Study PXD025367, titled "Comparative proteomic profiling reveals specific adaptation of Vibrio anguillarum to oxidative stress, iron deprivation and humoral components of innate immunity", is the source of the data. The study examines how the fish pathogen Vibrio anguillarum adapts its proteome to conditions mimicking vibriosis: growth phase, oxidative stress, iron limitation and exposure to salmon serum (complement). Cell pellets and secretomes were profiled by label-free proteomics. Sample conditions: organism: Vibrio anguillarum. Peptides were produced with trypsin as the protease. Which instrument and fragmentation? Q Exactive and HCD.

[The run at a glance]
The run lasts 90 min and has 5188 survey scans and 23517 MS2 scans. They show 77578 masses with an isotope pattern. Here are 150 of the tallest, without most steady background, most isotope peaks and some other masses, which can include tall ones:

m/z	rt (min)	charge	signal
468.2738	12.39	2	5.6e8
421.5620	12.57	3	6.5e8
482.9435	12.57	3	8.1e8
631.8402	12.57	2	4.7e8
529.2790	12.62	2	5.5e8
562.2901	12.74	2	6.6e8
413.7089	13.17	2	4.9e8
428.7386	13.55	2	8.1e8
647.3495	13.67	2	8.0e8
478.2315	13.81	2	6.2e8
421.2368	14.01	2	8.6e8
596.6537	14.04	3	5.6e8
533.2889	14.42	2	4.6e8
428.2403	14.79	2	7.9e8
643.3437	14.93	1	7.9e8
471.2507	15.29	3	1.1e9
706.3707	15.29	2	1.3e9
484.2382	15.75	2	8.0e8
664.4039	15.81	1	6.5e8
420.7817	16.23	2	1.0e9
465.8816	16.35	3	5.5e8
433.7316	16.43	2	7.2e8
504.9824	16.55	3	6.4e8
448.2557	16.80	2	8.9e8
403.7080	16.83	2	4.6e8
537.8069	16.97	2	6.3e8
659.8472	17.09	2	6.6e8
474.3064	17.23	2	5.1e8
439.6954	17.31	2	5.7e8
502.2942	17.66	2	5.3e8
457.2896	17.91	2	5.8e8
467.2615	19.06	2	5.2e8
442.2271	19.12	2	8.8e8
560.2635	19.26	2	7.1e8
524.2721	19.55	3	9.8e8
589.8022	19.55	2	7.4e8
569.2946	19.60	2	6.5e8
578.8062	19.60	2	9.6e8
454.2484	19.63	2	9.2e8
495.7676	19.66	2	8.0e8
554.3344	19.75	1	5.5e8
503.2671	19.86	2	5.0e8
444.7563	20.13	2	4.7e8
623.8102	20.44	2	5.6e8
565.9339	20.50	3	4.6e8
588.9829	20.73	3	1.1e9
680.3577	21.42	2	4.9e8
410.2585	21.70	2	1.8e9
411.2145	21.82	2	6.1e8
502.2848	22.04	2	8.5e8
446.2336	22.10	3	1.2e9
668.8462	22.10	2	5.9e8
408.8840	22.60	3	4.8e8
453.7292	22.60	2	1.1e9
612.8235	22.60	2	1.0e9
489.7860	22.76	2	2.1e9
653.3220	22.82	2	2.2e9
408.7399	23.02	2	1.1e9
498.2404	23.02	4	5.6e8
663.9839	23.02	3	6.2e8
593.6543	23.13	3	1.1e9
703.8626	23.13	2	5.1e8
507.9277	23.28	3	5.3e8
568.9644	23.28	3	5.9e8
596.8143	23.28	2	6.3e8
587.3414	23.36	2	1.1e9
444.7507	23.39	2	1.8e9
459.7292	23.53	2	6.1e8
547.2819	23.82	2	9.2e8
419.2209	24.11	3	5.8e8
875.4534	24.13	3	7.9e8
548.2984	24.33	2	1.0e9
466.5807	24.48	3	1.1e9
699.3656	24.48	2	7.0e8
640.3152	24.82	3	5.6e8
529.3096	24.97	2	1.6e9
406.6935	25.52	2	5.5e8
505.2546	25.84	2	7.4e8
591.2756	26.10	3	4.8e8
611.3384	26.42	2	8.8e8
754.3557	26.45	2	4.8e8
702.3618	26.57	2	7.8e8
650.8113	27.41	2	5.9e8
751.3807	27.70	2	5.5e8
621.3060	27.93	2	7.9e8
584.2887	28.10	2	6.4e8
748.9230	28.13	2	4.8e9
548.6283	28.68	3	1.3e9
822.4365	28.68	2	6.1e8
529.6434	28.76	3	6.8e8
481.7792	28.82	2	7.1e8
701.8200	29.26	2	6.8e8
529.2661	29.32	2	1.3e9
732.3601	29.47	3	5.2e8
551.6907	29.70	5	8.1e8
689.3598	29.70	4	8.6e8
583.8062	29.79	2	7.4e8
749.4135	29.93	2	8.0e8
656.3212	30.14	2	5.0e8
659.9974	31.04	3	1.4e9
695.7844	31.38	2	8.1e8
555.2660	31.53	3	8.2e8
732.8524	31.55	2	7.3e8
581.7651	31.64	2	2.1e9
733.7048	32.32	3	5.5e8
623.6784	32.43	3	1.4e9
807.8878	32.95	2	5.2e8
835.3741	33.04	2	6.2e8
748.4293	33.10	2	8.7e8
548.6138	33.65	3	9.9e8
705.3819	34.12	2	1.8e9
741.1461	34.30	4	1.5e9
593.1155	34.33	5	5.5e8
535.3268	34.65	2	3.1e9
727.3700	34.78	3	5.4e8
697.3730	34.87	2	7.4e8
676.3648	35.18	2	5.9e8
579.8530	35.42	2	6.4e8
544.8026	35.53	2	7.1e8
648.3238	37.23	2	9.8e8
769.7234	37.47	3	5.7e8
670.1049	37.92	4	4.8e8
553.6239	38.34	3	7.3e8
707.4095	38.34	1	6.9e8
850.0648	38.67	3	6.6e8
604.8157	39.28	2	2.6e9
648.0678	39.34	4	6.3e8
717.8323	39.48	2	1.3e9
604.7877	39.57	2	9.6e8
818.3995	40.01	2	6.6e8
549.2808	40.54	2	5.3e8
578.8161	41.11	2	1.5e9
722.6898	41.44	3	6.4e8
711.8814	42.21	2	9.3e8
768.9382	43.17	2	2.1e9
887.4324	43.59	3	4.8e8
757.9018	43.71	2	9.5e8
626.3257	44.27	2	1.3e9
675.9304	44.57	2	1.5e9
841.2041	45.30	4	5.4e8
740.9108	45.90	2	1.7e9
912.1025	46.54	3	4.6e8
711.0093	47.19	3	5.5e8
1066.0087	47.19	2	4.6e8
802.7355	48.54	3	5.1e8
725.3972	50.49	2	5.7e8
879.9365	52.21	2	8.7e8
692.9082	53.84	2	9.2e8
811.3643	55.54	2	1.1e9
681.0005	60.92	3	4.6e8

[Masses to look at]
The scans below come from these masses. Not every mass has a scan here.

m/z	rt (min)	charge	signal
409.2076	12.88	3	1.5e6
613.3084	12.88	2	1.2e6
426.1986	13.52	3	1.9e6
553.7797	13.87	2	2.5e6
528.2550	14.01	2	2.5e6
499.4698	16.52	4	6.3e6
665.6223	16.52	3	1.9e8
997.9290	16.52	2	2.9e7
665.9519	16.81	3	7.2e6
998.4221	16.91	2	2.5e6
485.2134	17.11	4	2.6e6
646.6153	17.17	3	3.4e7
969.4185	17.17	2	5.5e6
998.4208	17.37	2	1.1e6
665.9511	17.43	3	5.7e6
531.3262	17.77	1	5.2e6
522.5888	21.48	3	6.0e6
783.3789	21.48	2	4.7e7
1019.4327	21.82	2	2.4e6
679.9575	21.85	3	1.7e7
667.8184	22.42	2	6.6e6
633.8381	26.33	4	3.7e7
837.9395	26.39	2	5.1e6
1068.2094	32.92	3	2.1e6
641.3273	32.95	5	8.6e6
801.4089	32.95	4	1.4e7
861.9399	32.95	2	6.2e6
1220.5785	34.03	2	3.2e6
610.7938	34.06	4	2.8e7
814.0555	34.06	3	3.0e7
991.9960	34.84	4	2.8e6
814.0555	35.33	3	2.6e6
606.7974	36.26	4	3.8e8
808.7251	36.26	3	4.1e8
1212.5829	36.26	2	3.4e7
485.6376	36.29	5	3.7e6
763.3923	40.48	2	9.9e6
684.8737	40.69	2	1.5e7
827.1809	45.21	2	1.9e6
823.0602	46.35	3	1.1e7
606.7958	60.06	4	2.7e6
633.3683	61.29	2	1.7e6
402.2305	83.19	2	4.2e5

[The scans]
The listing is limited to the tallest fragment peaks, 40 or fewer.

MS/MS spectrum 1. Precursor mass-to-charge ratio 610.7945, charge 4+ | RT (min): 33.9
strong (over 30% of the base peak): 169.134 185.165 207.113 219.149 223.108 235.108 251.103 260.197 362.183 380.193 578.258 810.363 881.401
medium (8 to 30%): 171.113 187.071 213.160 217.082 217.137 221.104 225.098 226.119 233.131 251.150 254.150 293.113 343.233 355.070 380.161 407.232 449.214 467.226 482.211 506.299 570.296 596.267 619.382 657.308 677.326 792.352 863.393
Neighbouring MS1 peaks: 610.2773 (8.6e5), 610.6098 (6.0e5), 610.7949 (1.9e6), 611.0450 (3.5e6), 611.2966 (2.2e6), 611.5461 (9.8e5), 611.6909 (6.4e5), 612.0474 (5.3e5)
Assignment: ELHSEVDAVFSYENHLYM(ox)IK
Reliability: 0.90
Explained peaks: 380.193 = b3, 881.401 = b8, 578.258 = b5-H2O, 260.197 = y2, 810.363 = b7, 362.183 = b3-H2O, 570.296 = y4, 407.232 = y3, 596.267 = b5, 449.214 = b4-H2O, 506.299 = y4-CH4SO, 792.352 = b7-H2O, 467.226 = b4, 863.393 = b8-H2O, 619.382 = y5-CH4SO, 343.233 = y3-CH4SO, 677.326 = b6-H2O, 657.308 = y10^2

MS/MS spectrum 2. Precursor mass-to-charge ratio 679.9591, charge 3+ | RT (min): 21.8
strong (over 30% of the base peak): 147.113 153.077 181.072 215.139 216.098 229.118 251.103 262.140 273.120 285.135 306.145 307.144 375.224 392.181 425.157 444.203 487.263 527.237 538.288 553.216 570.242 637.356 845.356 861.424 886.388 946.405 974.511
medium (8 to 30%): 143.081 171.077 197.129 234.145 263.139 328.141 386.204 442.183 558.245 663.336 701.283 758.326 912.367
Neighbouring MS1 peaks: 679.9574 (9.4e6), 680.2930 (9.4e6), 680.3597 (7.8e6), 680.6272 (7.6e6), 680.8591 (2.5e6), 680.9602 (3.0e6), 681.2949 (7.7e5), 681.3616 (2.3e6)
Assignment: (carb)-HFNQMLDYTSAENHC(cam)K
Reliability: 0.90
Explained peaks: 307.144 = y2, 570.242 = b4, 181.072 = b1, 147.113 = y1, 553.216 = b4-NH3, 153.077 = a1, 845.356 = y7, 444.203 = y3, 392.181 = internal LDY, 946.405 = y8, 425.157 = b3-NH3, 328.141 = b2, 442.183 = b3, 558.245 = y4, 758.326 = y6, 912.367 = b7-NH3, 701.283 = b5

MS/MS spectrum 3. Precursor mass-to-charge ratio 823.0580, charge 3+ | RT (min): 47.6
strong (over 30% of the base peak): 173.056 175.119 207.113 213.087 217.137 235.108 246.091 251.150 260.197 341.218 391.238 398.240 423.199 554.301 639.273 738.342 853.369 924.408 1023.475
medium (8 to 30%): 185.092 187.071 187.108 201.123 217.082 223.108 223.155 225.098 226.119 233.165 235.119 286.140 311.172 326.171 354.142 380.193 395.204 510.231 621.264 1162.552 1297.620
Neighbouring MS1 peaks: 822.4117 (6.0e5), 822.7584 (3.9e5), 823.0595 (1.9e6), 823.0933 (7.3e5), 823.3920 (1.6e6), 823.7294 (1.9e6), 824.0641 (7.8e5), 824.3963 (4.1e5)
Assignment: (carb)-ELHSEVDAVFSYENHLYMIK
Reliability: 0.90
Explained peaks: 924.408 = b8, 423.199 = b3, 173.056 = b1, 260.197 = y2, 853.369 = b7, 639.273 = b5, 251.150 = internal LH, 554.301 = y4, 738.342 = b6, 207.113 = internal FS-CO, 1023.475 = b9, 235.108 = internal FS, 391.238 = y3, 217.082 = internal SE, 187.071 = internal DA, 395.204 = a3, 223.155 = internal LH-CO, 286.140 = b2, 225.098 = internal HS, 621.264 = b5-H2O, 1297.620 = y10, 510.231 = b4, 354.142 = internal HSE

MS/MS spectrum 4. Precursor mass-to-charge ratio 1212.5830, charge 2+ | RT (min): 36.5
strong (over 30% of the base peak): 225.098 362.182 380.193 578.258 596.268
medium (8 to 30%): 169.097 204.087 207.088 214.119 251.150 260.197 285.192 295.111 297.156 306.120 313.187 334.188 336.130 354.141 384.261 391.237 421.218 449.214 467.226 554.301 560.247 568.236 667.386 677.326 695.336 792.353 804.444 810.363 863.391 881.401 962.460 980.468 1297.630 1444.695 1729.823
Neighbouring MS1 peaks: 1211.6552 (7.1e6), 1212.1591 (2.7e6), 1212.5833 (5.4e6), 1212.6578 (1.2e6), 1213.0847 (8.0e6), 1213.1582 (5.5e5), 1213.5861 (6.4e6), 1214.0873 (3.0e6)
Against scan 1, this peptide measures about 16.00 Da lighter. Shared peaks include scan 1's b3, b4, b5, b7, b8 and y2. Moved by the same mass: that scan's y3 to 391.237, y4 to 554.301.
Assignment: ELHSEVDAVFSYENHLYMIK
Reliability: 0.99
Explained peaks: 380.193 = b3, 362.182 = b3-H2O, 578.258 = b5-H2O, 596.268 = b5, 225.098 = internal HS, 554.301 = y4, 449.214 = b4-H2O, 467.226 = b4, 881.401 = b8, 695.336 = b6, 810.363 = b7, 980.468 = b9, 251.150 = internal LH, 863.391 = b8-H2O, 260.197 = y2, 792.353 = b7-H2O, 354.141 = internal HSE, 1444.695 = y11, 391.237 = y3, 677.326 = b6-H2O, 207.088 = internal HS-H2O, 295.111 = internal YM, 1297.630 = y10, 667.386 = y5, 804.444 = y6, 962.460 = b9-H2O, 336.130 = internal HSE-H2O, 1729.823 = y14

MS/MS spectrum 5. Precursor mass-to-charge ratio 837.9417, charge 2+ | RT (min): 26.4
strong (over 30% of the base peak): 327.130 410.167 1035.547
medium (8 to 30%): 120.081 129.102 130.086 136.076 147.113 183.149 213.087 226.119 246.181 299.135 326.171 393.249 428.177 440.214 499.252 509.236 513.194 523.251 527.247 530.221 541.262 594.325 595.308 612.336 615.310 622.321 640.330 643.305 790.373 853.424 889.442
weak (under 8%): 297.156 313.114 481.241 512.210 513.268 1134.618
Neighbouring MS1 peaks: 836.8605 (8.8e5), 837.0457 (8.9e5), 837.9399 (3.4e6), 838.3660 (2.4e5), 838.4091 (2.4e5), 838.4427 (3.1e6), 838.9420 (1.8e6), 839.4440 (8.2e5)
Assignment: LPDNTVPGSSSNIFVK
Reliability: 0.90
Explained peaks: 1035.547 = y10, 327.130 = internal PDN, 428.177 = internal PDNT, 129.102 = y1-H2O, 147.113 = y1, 120.081 = Imm-F, 612.336 = a6, 523.251 = b5-H2O, 530.221 = internal PGSSSN, 393.249 = y3, 541.262 = b5, 640.330 = b6, 527.247 = internal PDNTV, 183.149 = a2, 130.086 = y1-NH3, 246.181 = y2, 622.321 = b6-H2O, 326.171 = b3, 440.214 = b4, 1134.618 = y11, 513.268 = a5

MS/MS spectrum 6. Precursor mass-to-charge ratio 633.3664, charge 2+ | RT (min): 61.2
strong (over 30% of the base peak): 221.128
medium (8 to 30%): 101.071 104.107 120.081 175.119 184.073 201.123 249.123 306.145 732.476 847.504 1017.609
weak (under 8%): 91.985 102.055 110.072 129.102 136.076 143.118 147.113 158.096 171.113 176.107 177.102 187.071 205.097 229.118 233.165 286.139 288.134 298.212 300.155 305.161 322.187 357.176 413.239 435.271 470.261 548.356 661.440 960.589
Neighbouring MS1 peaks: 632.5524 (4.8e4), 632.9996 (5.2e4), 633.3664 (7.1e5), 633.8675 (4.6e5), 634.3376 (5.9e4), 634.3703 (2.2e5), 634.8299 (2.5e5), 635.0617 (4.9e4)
Assignment: TFGIDALLLFR
Reliability: 0.50
Could also be: TFGLDALLLFR (prob. 0.50)
Mass alone cannot separate the I and L versions.
Explained peaks for the leading candidate: 221.128 = a2, 120.081 = Imm-F, 306.145 = b3, 249.123 = b2, 1017.609 = y9, 847.504 = y7, 732.476 = y6, 175.119 = y1, 201.123 = internal ID-CO, 548.356 = y4, 177.102 = internal FG-CO, 661.440 = y5, 435.271 = y3, 322.187 = y2, 143.118 = internal GI-CO, 305.161 = y2-NH3, 300.155 = internal IDA, 171.113 = internal GI, 205.097 = internal FG, 288.134 = b3-H2O, 286.139 = internal GID, 229.118 = internal ID, 357.176 = internal GIDA, 413.239 = internal IDAL, 960.589 = y8, 298.212 = internal ALL, 187.071 = internal DA

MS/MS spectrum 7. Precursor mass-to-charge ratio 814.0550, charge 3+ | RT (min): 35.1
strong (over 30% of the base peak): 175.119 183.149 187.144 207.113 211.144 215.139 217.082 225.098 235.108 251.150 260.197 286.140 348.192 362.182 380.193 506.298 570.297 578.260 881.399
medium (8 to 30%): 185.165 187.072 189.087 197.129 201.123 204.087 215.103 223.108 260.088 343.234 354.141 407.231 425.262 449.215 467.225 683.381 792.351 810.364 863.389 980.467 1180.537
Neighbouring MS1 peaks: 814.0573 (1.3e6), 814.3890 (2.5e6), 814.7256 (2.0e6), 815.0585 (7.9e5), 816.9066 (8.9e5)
Same neutral mass as scan 1, at another charge. The peaks in common include that scan's b3, b4, b7, b8, y2, y3 and y4.
Assignment: ELHSEVDAVFSYENHLYM(ox)IK
Reliability: 0.90
Explained peaks: 380.193 = b3, 215.139 = a2, 362.182 = b3-H2O, 286.140 = internal VDA, 881.399 = b8, 260.197 = y2, 506.298 = y4-CH4SO, 570.297 = y4, 578.260 = b5-H2O, 792.351 = b7-H2O, 343.234 = y3-CH4SO, 863.389 = b8-H2O, 407.231 = y3, 467.225 = b4, 683.381 = y5, 980.467 = b9, 449.215 = b4-H2O, 810.364 = b7, 354.141 = internal HSE

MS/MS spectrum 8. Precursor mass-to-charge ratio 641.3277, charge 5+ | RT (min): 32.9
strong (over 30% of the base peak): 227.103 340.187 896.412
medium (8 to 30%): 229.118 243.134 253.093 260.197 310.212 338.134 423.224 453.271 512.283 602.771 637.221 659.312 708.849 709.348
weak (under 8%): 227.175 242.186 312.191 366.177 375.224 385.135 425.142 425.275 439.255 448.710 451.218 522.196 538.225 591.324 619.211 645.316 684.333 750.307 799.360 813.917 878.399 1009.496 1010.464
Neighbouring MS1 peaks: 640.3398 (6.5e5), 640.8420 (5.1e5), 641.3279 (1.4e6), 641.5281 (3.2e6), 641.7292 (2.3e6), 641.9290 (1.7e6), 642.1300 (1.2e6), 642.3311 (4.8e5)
Assignment: RYASIC(cam)QMHGIVPIVEPEILPDGDHDLK
Reliability: 0.90
Explained peaks: 340.187 = internal PEI, 896.412 = y8, 260.197 = y2, 709.348 = b12^2 13C, 708.849 = b12^2, 637.221 = internal PDGDHD, 602.771 = b10^2, 512.283 = y4, 453.271 = internal PEIL, 659.312 = b11^2, 310.212 = internal IVP, 684.333 = y6, 425.142 = internal DGDH, 1009.496 = y9, 1010.464 = b8, 439.255 = internal PIVE, 799.360 = y7, 448.710 = y8^2, 591.324 = b5, 375.224 = y3, 385.135 = internal PDGD, 522.196 = internal PDGDH, 878.399 = y8-H2O, 366.177 = internal HDL, 242.186 = y2-H2O, 813.917 = b14^2

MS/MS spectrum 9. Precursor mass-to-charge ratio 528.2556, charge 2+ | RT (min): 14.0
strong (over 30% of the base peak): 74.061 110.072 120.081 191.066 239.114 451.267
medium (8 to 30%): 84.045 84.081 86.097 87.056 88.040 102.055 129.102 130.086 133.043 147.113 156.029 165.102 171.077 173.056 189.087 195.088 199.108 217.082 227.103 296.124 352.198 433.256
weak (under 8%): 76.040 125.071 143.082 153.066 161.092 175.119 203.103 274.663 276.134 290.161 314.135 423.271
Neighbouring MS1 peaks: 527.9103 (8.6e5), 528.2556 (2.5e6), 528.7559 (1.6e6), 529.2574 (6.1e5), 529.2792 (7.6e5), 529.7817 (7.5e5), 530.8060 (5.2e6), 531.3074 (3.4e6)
Assignment: HTIVPESTDG
Reliability: 0.99
Explained peaks: 110.072 = Imm-H, 74.061 = Imm-T, 451.267 = b4, 191.066 = y2, 239.114 = b2, 86.097 = Imm-L/I, 102.055 = Imm-E, 171.077 = internal ST-H2O, 84.045 = Imm-E-H2O, 217.082 = internal ES, 227.103 = internal PE, 173.056 = y2-H2O, 88.040 = Imm-D, 352.198 = b3, 189.087 = internal ST, 296.124 = internal PES-H2O, 433.256 = b4-H2O, 199.108 = internal PE-CO, 423.271 = a4, 161.092 = internal ST-CO, 76.040 = y1, 314.135 = internal PES, 274.663 = b5^2

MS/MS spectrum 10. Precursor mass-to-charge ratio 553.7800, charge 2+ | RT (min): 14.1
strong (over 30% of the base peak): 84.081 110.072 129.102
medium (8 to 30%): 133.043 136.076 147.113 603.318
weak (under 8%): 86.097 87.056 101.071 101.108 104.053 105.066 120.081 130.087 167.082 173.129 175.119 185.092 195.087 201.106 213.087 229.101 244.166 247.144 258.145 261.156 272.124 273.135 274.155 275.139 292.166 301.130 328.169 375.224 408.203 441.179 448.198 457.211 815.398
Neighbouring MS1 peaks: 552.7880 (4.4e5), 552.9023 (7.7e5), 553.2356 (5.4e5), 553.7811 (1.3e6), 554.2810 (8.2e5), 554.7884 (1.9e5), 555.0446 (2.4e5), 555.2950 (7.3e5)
Assignment: KYPDPMVEK
Reliability: 0.99
Explained peaks: 129.102 = y1-H2O, 84.081 = Imm-K-NH3, 603.318 = y5, 147.113 = y1, 136.076 = Imm-Y, 130.087 = y1-NH3, 815.398 = y7, 258.145 = y2-H2O, 101.108 = a1, 274.155 = b2-H2O, 292.166 = b2, 328.169 = internal PMV, 408.203 = y7^2, 375.224 = y3, 275.139 = b2-NH3, 441.179 = internal PDPM, 104.053 = Imm-M, 457.211 = internal PMVE

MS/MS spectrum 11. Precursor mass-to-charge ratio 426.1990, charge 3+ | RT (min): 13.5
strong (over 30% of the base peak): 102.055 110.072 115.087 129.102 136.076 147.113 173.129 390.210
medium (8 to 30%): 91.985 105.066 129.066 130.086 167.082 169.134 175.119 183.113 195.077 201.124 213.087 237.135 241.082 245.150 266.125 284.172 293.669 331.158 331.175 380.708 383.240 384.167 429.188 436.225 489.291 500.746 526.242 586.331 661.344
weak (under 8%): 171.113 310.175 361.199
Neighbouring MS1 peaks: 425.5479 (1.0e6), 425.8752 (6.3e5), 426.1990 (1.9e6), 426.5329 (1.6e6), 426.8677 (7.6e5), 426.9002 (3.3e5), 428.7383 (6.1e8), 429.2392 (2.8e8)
Assignment: EEEEVGDWRK
Reliability: 0.90
Explained peaks: 129.102 = y1-H2O, 102.055 = a1, 147.113 = y1, 241.082 = b2-H2O, 130.086 = y1-NH3, 331.175 = y5^2, 489.291 = y3, 245.150 = y3^2, 380.708 = y6^2, 436.225 = y7-H2O^2, 500.746 = y8-H2O^2, 661.344 = y5

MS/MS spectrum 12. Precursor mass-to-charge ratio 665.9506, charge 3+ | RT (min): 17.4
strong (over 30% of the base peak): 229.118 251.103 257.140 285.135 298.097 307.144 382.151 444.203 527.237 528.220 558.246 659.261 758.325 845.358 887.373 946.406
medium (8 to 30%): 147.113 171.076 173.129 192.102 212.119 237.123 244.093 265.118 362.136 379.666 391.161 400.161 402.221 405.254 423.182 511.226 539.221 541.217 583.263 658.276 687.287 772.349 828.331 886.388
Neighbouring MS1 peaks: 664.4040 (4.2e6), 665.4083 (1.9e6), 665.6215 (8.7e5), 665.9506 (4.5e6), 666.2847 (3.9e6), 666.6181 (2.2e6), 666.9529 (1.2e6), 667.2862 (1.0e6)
Compared with scan 2, this peptide measures about 42.03 Da lighter. Shared peaks include scan 2's y1, y2, y3, y4, y6, y7 and y8. Moved by the same mass: scan 2's b3 to 400.161, b4 to 528.220, b5 to 659.261.
Assignment: HFN(deam)QMLDYTSAENHC(cam)K
Reliability: 0.90
Could also be: HFNQ(deam)MLDYTSAENHC(cam)K (prob. 0.05)
The site of the modification is ambiguous.
Explained peaks for the leading candidate: 528.220 = b4, 285.135 = b2, 659.261 = b5, 887.373 = b7, 307.144 = y2, 845.358 = y7, 257.140 = a2, 444.203 = y3, 382.151 = b3-H2O, 946.406 = y8, 229.118 = internal LD, 758.325 = y6, 558.246 = y4, 298.097 = internal HC(cam), 244.093 = internal N(deam)Q, 423.182 = y7^2, 147.113 = y1, 400.161 = b3, 687.287 = y5, 772.349 = b6, 541.217 = y4-NH3, 391.161 = internal FN(deam)Q, 265.118 = internal YT, 379.666 = y6^2, 828.331 = y7-NH3, 237.123 = internal YT-CO

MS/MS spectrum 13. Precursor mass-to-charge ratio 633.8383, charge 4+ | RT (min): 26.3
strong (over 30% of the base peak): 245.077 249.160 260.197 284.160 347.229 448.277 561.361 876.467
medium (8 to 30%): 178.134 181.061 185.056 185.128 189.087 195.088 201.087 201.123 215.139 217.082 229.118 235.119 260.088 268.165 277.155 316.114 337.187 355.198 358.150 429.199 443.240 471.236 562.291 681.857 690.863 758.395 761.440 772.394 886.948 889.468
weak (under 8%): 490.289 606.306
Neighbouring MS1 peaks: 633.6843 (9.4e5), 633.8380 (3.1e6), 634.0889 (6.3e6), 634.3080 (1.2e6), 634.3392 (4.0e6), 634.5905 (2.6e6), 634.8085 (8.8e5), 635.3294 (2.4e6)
Assignment: no reliable match

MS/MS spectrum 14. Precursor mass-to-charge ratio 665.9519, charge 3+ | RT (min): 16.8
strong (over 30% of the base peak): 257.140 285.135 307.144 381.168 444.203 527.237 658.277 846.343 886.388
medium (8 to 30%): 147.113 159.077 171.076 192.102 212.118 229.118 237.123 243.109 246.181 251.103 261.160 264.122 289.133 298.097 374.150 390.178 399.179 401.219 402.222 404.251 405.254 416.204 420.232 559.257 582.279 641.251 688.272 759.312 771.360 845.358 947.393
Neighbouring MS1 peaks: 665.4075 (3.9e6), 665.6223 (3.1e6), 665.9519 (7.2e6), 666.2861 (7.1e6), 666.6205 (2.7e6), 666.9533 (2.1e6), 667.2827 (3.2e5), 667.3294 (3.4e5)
Same precursor as scan 12. A modification may sit on another residue here, which would move the fragments between the two sites. Recurring here: that scan's b2, y1, y2 and y3.
Assignment: HFNQMLDYTSAEN(deam)HC(cam)K
Reliability: 0.98
Explained peaks: 527.237 = b4, 285.135 = b2, 658.277 = b5, 886.388 = b7, 307.144 = y2, 444.203 = y3, 257.140 = a2, 381.168 = b3-H2O, 846.343 = y7, 243.109 = internal NQ, 229.118 = internal LD, 298.097 = internal HC(cam), 147.113 = y1, 947.393 = y8, 845.358 = b14^2, 759.312 = y6, 771.360 = b6, 399.179 = b3, 641.251 = b5-NH3, 264.122 = b4^2, 289.133 = y2-H2O, 159.077 = internal SA, 688.272 = y5, 374.150 = internal NQM, 390.178 = internal FNQ

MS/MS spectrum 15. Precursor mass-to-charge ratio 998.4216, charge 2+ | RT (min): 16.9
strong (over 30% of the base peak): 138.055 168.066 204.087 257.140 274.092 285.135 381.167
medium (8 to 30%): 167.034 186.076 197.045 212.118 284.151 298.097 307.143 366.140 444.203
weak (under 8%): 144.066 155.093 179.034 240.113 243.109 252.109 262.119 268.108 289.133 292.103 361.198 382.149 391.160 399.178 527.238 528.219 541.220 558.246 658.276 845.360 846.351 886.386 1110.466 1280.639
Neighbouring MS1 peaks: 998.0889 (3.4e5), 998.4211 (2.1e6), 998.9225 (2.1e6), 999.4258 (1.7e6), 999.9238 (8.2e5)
Assignment: HFNQMLDYTSAEN(deam)HC(cam)K
Reliability: 0.20
Could also be: HFNQMLDYTSAENHC(cam)K as its M+1 isotope (prob. 0.05); none of these (prob. 0.75)
Explained peaks for the leading candidate: 285.135 = b2, 257.140 = a2, 381.167 = b3-H2O, 307.143 = y2, 444.203 = y3, 298.097 = internal HC(cam), 262.119 = internal FN, 243.109 = internal NQ, 527.238 = b4, 399.178 = b3, 289.133 = y2-H2O, 541.220 = y4-H2O, 658.276 = b5, 846.351 = y7, 1110.466 = y9, 845.360 = b14^2, 886.386 = b7, 382.149 = b3-NH3

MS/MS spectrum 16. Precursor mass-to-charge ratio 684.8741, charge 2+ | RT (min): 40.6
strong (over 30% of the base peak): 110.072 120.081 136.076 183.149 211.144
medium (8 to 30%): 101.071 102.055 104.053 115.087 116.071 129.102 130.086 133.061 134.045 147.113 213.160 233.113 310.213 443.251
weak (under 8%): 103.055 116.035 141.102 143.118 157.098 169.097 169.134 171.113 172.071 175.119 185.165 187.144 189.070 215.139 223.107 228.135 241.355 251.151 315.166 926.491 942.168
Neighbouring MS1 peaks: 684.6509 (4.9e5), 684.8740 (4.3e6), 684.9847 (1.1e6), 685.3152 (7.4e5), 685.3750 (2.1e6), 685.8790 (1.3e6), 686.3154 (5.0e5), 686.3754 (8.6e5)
Assignment: IGSGLVQEAAPLVD
Reliability: 0.75
Could also be: none of these (prob. 0.25)
Explained peaks: 233.113 = y2, 101.071 = Imm-Q, 443.251 = y4, 102.055 = Imm-E, 134.045 = y1, 143.118 = a2, 315.166 = b4, 171.113 = b2, 926.491 = b10, 116.035 = y1-H2O

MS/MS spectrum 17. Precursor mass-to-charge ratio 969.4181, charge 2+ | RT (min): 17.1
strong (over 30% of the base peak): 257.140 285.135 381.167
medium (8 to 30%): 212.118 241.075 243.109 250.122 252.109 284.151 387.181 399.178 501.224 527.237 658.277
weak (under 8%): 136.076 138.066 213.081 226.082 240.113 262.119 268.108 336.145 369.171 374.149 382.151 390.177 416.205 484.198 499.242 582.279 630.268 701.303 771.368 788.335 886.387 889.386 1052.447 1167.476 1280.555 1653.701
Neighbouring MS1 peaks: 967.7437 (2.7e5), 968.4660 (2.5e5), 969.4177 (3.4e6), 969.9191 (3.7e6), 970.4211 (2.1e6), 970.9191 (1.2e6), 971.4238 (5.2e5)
Compared with scan 14, this peptide measures about 58.01 Da lighter. Recurring here: scan 14's b2, b3, b4, b5, b6 and b7. Shifted by that mass: scan 14's y5 to 630.268, y6 to 701.303, y7 to 788.335, y8 to 889.386.
Assignment: HFNQMLDYTSAENHCK
Reliability: 0.99
Explained peaks: 285.135 = b2, 257.140 = a2, 381.167 = b3-H2O, 387.181 = y3, 501.224 = y4, 241.075 = internal HC, 527.237 = b4, 243.109 = internal NQ, 252.109 = internal NH, 250.122 = y2, 399.178 = b3, 658.277 = b5, 390.177 = internal FNQ, 886.387 = b7, 484.198 = y4-NH3, 262.119 = internal FN, 382.151 = b3-NH3, 136.076 = Imm-Y, 1052.447 = y9, 374.149 = internal NQM, 889.386 = y8, 630.268 = y5, 1167.476 = y10, 788.335 = y7, 701.303 = y6, 1280.555 = y11, 771.368 = b6, 369.171 = y3-H2O, 499.242 = a4, 1653.701 = y14, 213.081 = internal HC-CO

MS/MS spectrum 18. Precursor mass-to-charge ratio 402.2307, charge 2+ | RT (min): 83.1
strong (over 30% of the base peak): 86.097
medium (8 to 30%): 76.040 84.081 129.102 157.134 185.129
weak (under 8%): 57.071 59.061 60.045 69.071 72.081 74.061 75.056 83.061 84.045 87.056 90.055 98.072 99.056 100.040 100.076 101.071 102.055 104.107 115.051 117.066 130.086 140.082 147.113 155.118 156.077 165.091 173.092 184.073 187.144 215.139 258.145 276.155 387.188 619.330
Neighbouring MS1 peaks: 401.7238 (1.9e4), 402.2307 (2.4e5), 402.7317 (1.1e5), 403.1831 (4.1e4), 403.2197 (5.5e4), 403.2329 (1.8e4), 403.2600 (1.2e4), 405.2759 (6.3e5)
Assignment: IATIEEK
Reliability: 0.80
Could also be: none of these (prob. 0.20)
Explained peaks: 86.097 = Imm-L/I, 157.134 = a2, 84.081 = Imm-K-NH3, 185.129 = b2, 129.102 = y1-H2O, 147.113 = y1, 276.155 = y2, 74.061 = Imm-T, 187.144 = internal TI-CO, 258.145 = y2-H2O, 387.188 = y3-H2O, 130.086 = y1-NH3, 215.139 = internal TI, 84.045 = Imm-E-H2O, 173.092 = internal AT, 102.055 = Imm-E, 619.330 = y5

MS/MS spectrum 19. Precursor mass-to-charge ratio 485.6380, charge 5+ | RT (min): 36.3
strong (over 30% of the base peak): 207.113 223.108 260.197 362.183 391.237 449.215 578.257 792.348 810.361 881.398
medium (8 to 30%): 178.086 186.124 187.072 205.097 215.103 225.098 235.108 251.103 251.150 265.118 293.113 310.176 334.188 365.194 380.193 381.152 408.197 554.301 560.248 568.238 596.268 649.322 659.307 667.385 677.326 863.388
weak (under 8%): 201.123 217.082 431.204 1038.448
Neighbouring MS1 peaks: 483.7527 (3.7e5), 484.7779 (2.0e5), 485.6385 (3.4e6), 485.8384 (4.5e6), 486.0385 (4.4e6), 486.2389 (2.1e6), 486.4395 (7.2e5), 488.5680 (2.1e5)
Same neutral mass as scan 4, in a different charge state and at about the same time. The peaks in common include scan 4's b3, b5, b7, b8, y2, y3, y4 and y5.
Assignment: ELHSEVDAVFSYENHLYMIK
Reliability: 0.90
Explained peaks: 223.108 = internal SY-CO, 578.257 = b5-H2O, 881.398 = b8, 260.197 = y2, 449.215 = b4-H2O, 792.348 = b7-H2O, 362.183 = b3-H2O, 391.237 = y3, 810.361 = b7, 207.113 = internal FS-CO, 380.193 = b3, 251.103 = internal SY, 187.072 = internal DA, 554.301 = y4, 265.118 = internal YE-CO, 596.268 = b5, 649.322 = y10^2, 667.385 = y5, 677.326 = b6-H2O, 293.113 = internal YE, 225.098 = internal HS, 235.108 = internal FS, 215.103 = internal VD, 251.150 = internal LH, 863.388 = b8-H2O, 365.194 = internal NHL, 381.152 = internal ENH, 408.197 = internal LYM, 217.082 = internal SE

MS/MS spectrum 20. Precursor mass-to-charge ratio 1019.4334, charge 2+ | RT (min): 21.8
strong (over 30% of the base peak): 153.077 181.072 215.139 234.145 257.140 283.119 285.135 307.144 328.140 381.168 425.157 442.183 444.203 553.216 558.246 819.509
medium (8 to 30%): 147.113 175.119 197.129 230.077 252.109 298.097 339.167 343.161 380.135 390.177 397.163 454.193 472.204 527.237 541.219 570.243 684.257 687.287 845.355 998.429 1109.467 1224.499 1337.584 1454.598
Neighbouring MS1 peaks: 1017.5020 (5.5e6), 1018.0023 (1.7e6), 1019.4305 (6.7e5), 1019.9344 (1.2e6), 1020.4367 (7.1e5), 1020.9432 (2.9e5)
Same neutral mass as scan 2, in a different charge state and at about the same time. Recurring here: scan 2's b2, b3, b4, y1, y2, y3, y4 and y7.
Assignment: (carb)-HFNQMLDYTSAENHC(cam)K
Reliability: 0.90
Explained peaks: 181.072 = b1, 153.077 = a1, 553.216 = b4-NH3, 425.157 = b3-NH3, 307.144 = y2, 328.140 = b2, 444.203 = y3, 558.246 = y4, 442.183 = b3, 1109.467 = y9, 684.257 = b5-NH3, 147.113 = y1, 298.097 = internal HC(cam), 845.355 = y7, 570.243 = b4, 1337.584 = y11, 1224.499 = y10, 541.219 = y4-NH3, 252.109 = internal NH, 390.177 = internal FNQ, 687.287 = y5

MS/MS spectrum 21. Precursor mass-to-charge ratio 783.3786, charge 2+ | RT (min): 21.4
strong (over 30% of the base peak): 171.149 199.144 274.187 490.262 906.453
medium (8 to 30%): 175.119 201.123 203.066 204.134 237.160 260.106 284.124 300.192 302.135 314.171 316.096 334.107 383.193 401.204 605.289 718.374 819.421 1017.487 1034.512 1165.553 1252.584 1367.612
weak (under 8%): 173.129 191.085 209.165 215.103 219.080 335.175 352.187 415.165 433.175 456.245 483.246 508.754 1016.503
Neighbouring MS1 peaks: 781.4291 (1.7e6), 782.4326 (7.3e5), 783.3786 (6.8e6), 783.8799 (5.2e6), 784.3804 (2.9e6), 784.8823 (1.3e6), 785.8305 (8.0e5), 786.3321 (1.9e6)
Assignment: VVDSMQSTLDSEVR
Reliability: 0.99
Explained peaks: 171.149 = a2, 906.453 = y8, 199.144 = b2, 490.262 = y4, 274.187 = y2, 1034.512 = y9, 175.119 = y1, 314.171 = b3, 819.421 = y7, 605.289 = y5, 1367.612 = y12, 203.066 = internal DS, 316.096 = internal DSM-H2O, 1017.487 = y9-NH3, 401.204 = b4, 718.374 = y6, 383.193 = b4-H2O, 302.135 = internal VDS, 1252.584 = y11, 1165.553 = y10, 284.124 = internal VDS-H2O, 260.106 = internal MQ, 334.107 = internal DSM, 219.080 = internal SM, 215.103 = internal VD, 433.175 = internal VDSM, 191.085 = internal SM-CO, 508.754 = y9-H2O^2, 1016.503 = y9-H2O

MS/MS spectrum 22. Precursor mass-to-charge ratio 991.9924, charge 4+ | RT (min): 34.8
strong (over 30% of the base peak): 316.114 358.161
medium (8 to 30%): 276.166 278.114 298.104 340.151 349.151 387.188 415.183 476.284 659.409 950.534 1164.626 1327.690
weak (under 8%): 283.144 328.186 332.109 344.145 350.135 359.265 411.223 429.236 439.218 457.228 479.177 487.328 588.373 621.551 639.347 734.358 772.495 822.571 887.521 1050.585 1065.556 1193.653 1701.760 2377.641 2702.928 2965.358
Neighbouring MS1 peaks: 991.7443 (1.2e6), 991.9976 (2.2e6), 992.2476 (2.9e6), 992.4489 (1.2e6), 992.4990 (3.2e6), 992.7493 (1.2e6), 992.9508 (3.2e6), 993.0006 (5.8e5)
Assignment: not identified

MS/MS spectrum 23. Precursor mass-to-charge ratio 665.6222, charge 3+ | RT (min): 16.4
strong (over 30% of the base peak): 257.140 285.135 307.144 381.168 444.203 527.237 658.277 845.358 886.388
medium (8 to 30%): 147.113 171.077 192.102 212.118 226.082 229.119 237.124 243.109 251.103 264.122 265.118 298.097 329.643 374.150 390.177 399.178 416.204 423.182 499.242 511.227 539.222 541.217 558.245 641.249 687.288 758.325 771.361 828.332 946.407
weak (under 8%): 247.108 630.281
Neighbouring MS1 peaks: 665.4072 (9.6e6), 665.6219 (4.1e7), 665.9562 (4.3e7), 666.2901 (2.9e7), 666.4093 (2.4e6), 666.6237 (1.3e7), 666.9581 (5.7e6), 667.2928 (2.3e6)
Against scan 17, this peptide measures about 57.02 Da heavier. Recurring here: that scan's b2, b3, b4, b5, b6 and b7. Moved by the same mass: scan 17's y2 to 307.144, y3 to 444.203, y4 to 558.245, y5 to 687.288, y6 to 758.325.
Assignment: HFNQMLDYTSAENHC(cam)K
Reliability: 0.99
Explained peaks: 527.237 = b4, 285.135 = b2, 658.277 = b5, 886.388 = b7, 307.144 = y2, 845.358 = y7, 257.140 = a2, 381.168 = b3-H2O, 444.203 = y3, 946.407 = y8, 229.119 = internal LD, 243.109 = internal NQ, 758.325 = y6, 558.245 = y4, 298.097 = internal HC(cam), 687.288 = y5, 399.178 = b3, 423.182 = y7^2, 641.249 = b5-NH3, 237.124 = internal YT-CO, 828.332 = y7-NH3, 771.361 = b6, 374.150 = internal NQM, 541.217 = y4-NH3, 264.122 = b4^2, 390.177 = internal FNQ, 329.643 = b5^2, 265.118 = internal YT, 499.242 = a4, 147.113 = y1, 247.108 = internal YT-H2O, 630.281 = a5

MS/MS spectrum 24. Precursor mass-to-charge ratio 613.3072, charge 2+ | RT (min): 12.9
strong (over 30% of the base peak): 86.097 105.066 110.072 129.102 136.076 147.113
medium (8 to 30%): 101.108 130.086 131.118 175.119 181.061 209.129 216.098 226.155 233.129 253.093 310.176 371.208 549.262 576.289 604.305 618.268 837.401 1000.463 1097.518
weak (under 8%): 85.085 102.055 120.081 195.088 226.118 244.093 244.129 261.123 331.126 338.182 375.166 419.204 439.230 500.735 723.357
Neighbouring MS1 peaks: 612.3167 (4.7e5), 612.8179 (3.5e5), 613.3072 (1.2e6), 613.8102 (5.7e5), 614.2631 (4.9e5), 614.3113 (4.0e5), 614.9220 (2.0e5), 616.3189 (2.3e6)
Assignment: KPYNFHTYR
Reliability: 0.90
Explained peaks: 110.072 = Imm-H, 136.076 = Imm-Y, 175.119 = y1, 549.262 = y8^2, 233.129 = internal PY-CO, 1097.518 = y8, 837.401 = y6, 1000.463 = y7, 101.108 = a1, 604.305 = p-H2O^2, 371.208 = b3-H2O, 576.289 = y4, 226.155 = b2, 209.129 = b2-NH3, 261.123 = internal PY, 723.357 = y5, 500.735 = y7^2, 439.230 = y3, 375.166 = internal PYN, 338.182 = y2, 120.081 = Imm-F, 419.204 = y6^2

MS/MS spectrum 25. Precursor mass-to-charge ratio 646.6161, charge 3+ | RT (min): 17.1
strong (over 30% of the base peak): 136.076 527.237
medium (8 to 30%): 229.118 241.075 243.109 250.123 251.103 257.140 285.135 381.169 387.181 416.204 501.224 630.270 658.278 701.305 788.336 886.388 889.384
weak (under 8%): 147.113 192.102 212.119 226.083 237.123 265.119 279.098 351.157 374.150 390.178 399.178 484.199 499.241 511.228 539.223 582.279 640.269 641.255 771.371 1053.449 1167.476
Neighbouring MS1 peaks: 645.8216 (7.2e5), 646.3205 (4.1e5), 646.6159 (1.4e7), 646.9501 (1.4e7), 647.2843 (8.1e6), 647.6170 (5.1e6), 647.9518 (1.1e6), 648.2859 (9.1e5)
The same neutral mass as scan 17, in a different charge state and at about the same time. Recurring here: scan 17's y2, y3, y4, y5, y6, y7, y8 and y10.
Assignment: HFNQMLDYTSAENHCK
Reliability: 0.99
Explained peaks: 136.076 = Imm-Y, 527.237 = b4, 285.135 = b2, 658.278 = b5, 886.388 = b7, 788.336 = y7, 387.181 = y3, 251.103 = internal DY-CO, 257.140 = a2, 381.169 = b3-H2O, 701.305 = y6, 630.270 = y5, 889.384 = y8, 501.224 = y4, 229.118 = internal LD, 243.109 = internal NQ, 250.123 = y2, 241.075 = internal HC, 399.178 = b3, 499.241 = a4, 237.123 = internal YT-CO, 1167.476 = y10, 484.199 = y4-NH3, 390.178 = internal FNQ, 374.150 = internal NQM, 640.269 = b5-H2O, 641.255 = b5-NH3, 147.113 = y1, 265.119 = internal YT, 351.157 = y6^2, 279.098 = internal DY

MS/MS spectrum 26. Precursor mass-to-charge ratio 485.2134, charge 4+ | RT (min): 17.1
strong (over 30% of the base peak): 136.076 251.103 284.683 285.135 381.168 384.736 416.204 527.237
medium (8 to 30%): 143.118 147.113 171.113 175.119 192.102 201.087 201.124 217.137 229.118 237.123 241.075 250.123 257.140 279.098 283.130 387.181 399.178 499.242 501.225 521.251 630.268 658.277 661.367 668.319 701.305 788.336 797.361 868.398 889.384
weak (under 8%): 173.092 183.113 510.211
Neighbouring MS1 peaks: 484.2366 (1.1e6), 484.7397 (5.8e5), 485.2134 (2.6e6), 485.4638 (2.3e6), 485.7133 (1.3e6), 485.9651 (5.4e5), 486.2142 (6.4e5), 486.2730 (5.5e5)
Same neutral mass as scan 25, at another charge and at about the same time. The peaks in common include that scan's y1, y2, y3, y4, y5, y6, y7 and y8.
Assignment: HFNQMLDYTSAENHCK
Reliability: 0.99
Explained peaks: 136.076 = Imm-Y, 251.103 = internal DY-CO, 527.237 = b4, 285.135 = b2, 381.168 = b3-H2O, 788.336 = y7, 257.140 = a2, 399.178 = b3, 147.113 = y1, 701.305 = y6, 889.384 = y8, 658.277 = b5, 279.098 = internal DY, 387.181 = y3, 229.118 = internal LD, 250.123 = y2, 630.268 = y5, 201.124 = internal LD-CO, 501.225 = y4, 499.242 = a4, 241.075 = internal HC, 201.087 = internal AE, 510.211 = b4-NH3, 173.092 = internal AE-CO

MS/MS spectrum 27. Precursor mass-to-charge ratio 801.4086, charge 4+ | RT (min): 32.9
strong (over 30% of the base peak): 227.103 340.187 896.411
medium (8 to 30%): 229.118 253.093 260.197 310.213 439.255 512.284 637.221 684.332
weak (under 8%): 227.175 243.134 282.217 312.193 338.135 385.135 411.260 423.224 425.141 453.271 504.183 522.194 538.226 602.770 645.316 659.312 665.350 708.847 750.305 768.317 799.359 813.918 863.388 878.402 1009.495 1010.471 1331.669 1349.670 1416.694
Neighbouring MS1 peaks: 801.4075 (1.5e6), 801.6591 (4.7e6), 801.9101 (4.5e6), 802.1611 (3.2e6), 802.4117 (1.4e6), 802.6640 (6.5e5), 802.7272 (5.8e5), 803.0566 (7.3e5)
Same neutral mass as scan 8, in a different charge state and at about the same time. Shared peaks include scan 8's b12^2, b14^2, y2, y4, y6, y7, y8 and y9.
Assignment: RYASIC(cam)QMHGIVPIVEPEILPDGDHDLK
Reliability: 0.90
Explained peaks: 896.411 = y8, 340.187 = internal PEI, 260.197 = y2, 637.221 = internal PDGDHD, 439.255 = internal PIVE, 310.213 = internal IVP, 512.284 = y4, 684.332 = y6, 708.847 = b12^2, 1416.694 = b12, 425.141 = internal DGDH, 1009.495 = y9, 522.194 = internal PDGDH, 453.271 = internal PEIL, 602.770 = b10^2, 878.402 = y8-H2O, 799.359 = y7, 659.312 = b11^2, 385.135 = internal PDGD, 813.918 = b14^2, 665.350 = internal PIVEPE

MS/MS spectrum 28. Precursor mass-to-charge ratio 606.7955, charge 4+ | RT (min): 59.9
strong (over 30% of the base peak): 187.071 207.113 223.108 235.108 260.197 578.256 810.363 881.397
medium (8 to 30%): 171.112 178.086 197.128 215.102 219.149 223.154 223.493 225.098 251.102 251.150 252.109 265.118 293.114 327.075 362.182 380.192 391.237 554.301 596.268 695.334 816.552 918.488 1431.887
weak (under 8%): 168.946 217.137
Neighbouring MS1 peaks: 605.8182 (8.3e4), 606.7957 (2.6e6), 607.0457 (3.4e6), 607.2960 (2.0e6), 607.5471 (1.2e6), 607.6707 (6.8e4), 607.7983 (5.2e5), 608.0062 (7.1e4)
Same neutral mass as scan 19, at another charge, but 24 min later. Recurring here: that scan's b3, b5, b7, b8, y2, y3 and y4.
Assignment: ELHSEVDAVFSYENHLYMIK
Reliability: 0.90
Explained peaks: 881.397 = b8, 260.197 = y2, 810.363 = b7, 578.256 = b5-H2O, 362.182 = b3-H2O, 554.301 = y4, 596.268 = b5, 918.488 = y7, 391.237 = y3, 695.334 = b6, 380.192 = b3

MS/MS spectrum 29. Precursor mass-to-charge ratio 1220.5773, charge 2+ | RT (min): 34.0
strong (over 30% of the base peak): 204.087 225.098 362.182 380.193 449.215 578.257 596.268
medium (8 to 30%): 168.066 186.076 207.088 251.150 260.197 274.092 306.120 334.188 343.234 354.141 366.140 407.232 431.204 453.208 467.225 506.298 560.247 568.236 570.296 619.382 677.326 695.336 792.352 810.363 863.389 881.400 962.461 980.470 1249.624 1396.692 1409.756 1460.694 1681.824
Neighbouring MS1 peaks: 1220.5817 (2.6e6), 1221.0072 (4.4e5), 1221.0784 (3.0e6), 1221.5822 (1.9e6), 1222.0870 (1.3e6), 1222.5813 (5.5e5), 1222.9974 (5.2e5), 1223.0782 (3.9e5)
Same neutral mass as scan 7, in a different charge state. The peaks in common include that scan's b3, b4, b7, b8, b9, y2, y3 and y4.
Assignment: ELHSEVDAVFSYENHLYM(ox)IK
Reliability: 0.99
Explained peaks: 380.193 = b3, 362.182 = b3-H2O, 578.257 = b5-H2O, 225.098 = internal HS, 596.268 = b5, 449.215 = b4-H2O, 881.400 = b8, 695.336 = b6, 467.225 = b4, 506.298 = y4-CH4SO, 810.363 = b7, 792.352 = b7-H2O, 570.296 = y4, 980.470 = b9, 863.389 = b8-H2O, 407.232 = y3, 251.150 = internal LH, 1396.692 = y11-CH4SO, 677.326 = b6-H2O, 354.141 = internal HSE, 343.234 = y3-CH4SO, 962.461 = b9-H2O, 1460.694 = y11, 207.088 = internal HS-H2O, 453.208 = internal HSEV, 1249.624 = y10-CH4SO, 1681.824 = y14-CH4SO, 619.382 = y5-CH4SO, 260.197 = y2

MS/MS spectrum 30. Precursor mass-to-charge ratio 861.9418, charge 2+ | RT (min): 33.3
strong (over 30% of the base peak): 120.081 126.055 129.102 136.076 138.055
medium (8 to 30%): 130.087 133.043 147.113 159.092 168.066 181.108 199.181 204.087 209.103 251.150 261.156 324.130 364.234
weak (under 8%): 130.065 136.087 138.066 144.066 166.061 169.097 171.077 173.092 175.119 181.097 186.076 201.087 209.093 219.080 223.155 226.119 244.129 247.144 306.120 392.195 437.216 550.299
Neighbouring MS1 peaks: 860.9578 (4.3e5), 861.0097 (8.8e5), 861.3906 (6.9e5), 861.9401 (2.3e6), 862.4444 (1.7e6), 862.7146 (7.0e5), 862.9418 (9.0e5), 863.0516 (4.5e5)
Assignment: ILHADIVFVFC(cam)M(ox)NK
Reliability: 0.60
Could also be: none of these (prob. 0.40)
Explained peaks: 129.102 = y1-H2O, 120.081 = Imm-F, 147.113 = y1, 130.087 = y1-NH3, 364.234 = b3, 324.130 = internal HAD, 261.156 = y2, 133.043 = Imm-C(cam), 199.181 = a2, 244.129 = y2-NH3, 550.299 = b5, 437.216 = internal LHAD

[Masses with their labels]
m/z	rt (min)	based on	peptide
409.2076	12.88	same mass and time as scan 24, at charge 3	KPYNFHTYR
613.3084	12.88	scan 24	KPYNFHTYR
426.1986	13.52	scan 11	EEEEVGDWRK
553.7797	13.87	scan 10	KYPDPMVEK
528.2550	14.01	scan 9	HTIVPESTDG
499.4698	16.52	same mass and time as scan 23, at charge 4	HFNQMLDYTSAENHC(cam)K
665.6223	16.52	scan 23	HFNQMLDYTSAENHC(cam)K
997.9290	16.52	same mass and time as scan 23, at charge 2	HFNQMLDYTSAENHC(cam)K
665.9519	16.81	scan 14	HFNQMLDYTSAEN(deam)HC(cam)K
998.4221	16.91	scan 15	HFNQMLDYTSAEN(deam)HC(cam)K (only a guess)
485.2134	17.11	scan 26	HFNQMLDYTSAENHCK
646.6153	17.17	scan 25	HFNQMLDYTSAENHCK
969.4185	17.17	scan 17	HFNQMLDYTSAENHCK
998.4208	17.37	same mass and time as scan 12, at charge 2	HFN(deam)QMLDYTSAENHC(cam)K (site uncertain)
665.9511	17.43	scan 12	HFN(deam)QMLDYTSAENHC(cam)K (site uncertain)
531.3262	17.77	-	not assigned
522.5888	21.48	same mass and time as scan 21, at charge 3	VVDSMQSTLDSEVR
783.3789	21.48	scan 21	VVDSMQSTLDSEVR
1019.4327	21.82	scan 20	(carb)-HFNQMLDYTSAENHC(cam)K
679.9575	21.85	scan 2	(carb)-HFNQMLDYTSAENHC(cam)K
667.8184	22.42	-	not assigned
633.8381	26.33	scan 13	not assigned
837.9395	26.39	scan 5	LPDNTVPGSSSNIFVK
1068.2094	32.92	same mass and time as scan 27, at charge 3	RYASIC(cam)QMHGIVPIVEPEILPDGDHDLK
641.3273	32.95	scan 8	RYASIC(cam)QMHGIVPIVEPEILPDGDHDLK
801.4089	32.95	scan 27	RYASIC(cam)QMHGIVPIVEPEILPDGDHDLK
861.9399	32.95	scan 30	ILHADIVFVFC(cam)M(ox)NK (uncertain)
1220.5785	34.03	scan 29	ELHSEVDAVFSYENHLYM(ox)IK
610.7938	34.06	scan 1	ELHSEVDAVFSYENHLYM(ox)IK
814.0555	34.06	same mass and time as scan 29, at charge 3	ELHSEVDAVFSYENHLYM(ox)IK
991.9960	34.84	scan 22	not assigned
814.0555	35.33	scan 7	ELHSEVDAVFSYENHLYM(ox)IK
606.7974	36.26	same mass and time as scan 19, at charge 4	ELHSEVDAVFSYENHLYMIK
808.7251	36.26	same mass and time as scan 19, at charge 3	ELHSEVDAVFSYENHLYMIK
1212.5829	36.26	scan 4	ELHSEVDAVFSYENHLYMIK
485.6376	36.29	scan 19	ELHSEVDAVFSYENHLYMIK
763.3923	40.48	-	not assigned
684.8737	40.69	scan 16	IGSGLVQEAAPLVD (uncertain)
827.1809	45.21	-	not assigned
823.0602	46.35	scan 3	(carb)-ELHSEVDAVFSYENHLYMIK
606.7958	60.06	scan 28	ELHSEVDAVFSYENHLYMIK
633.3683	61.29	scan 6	TFGIDALLLFR (I or L uncertain)
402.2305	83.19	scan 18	IATIEEK (uncertain)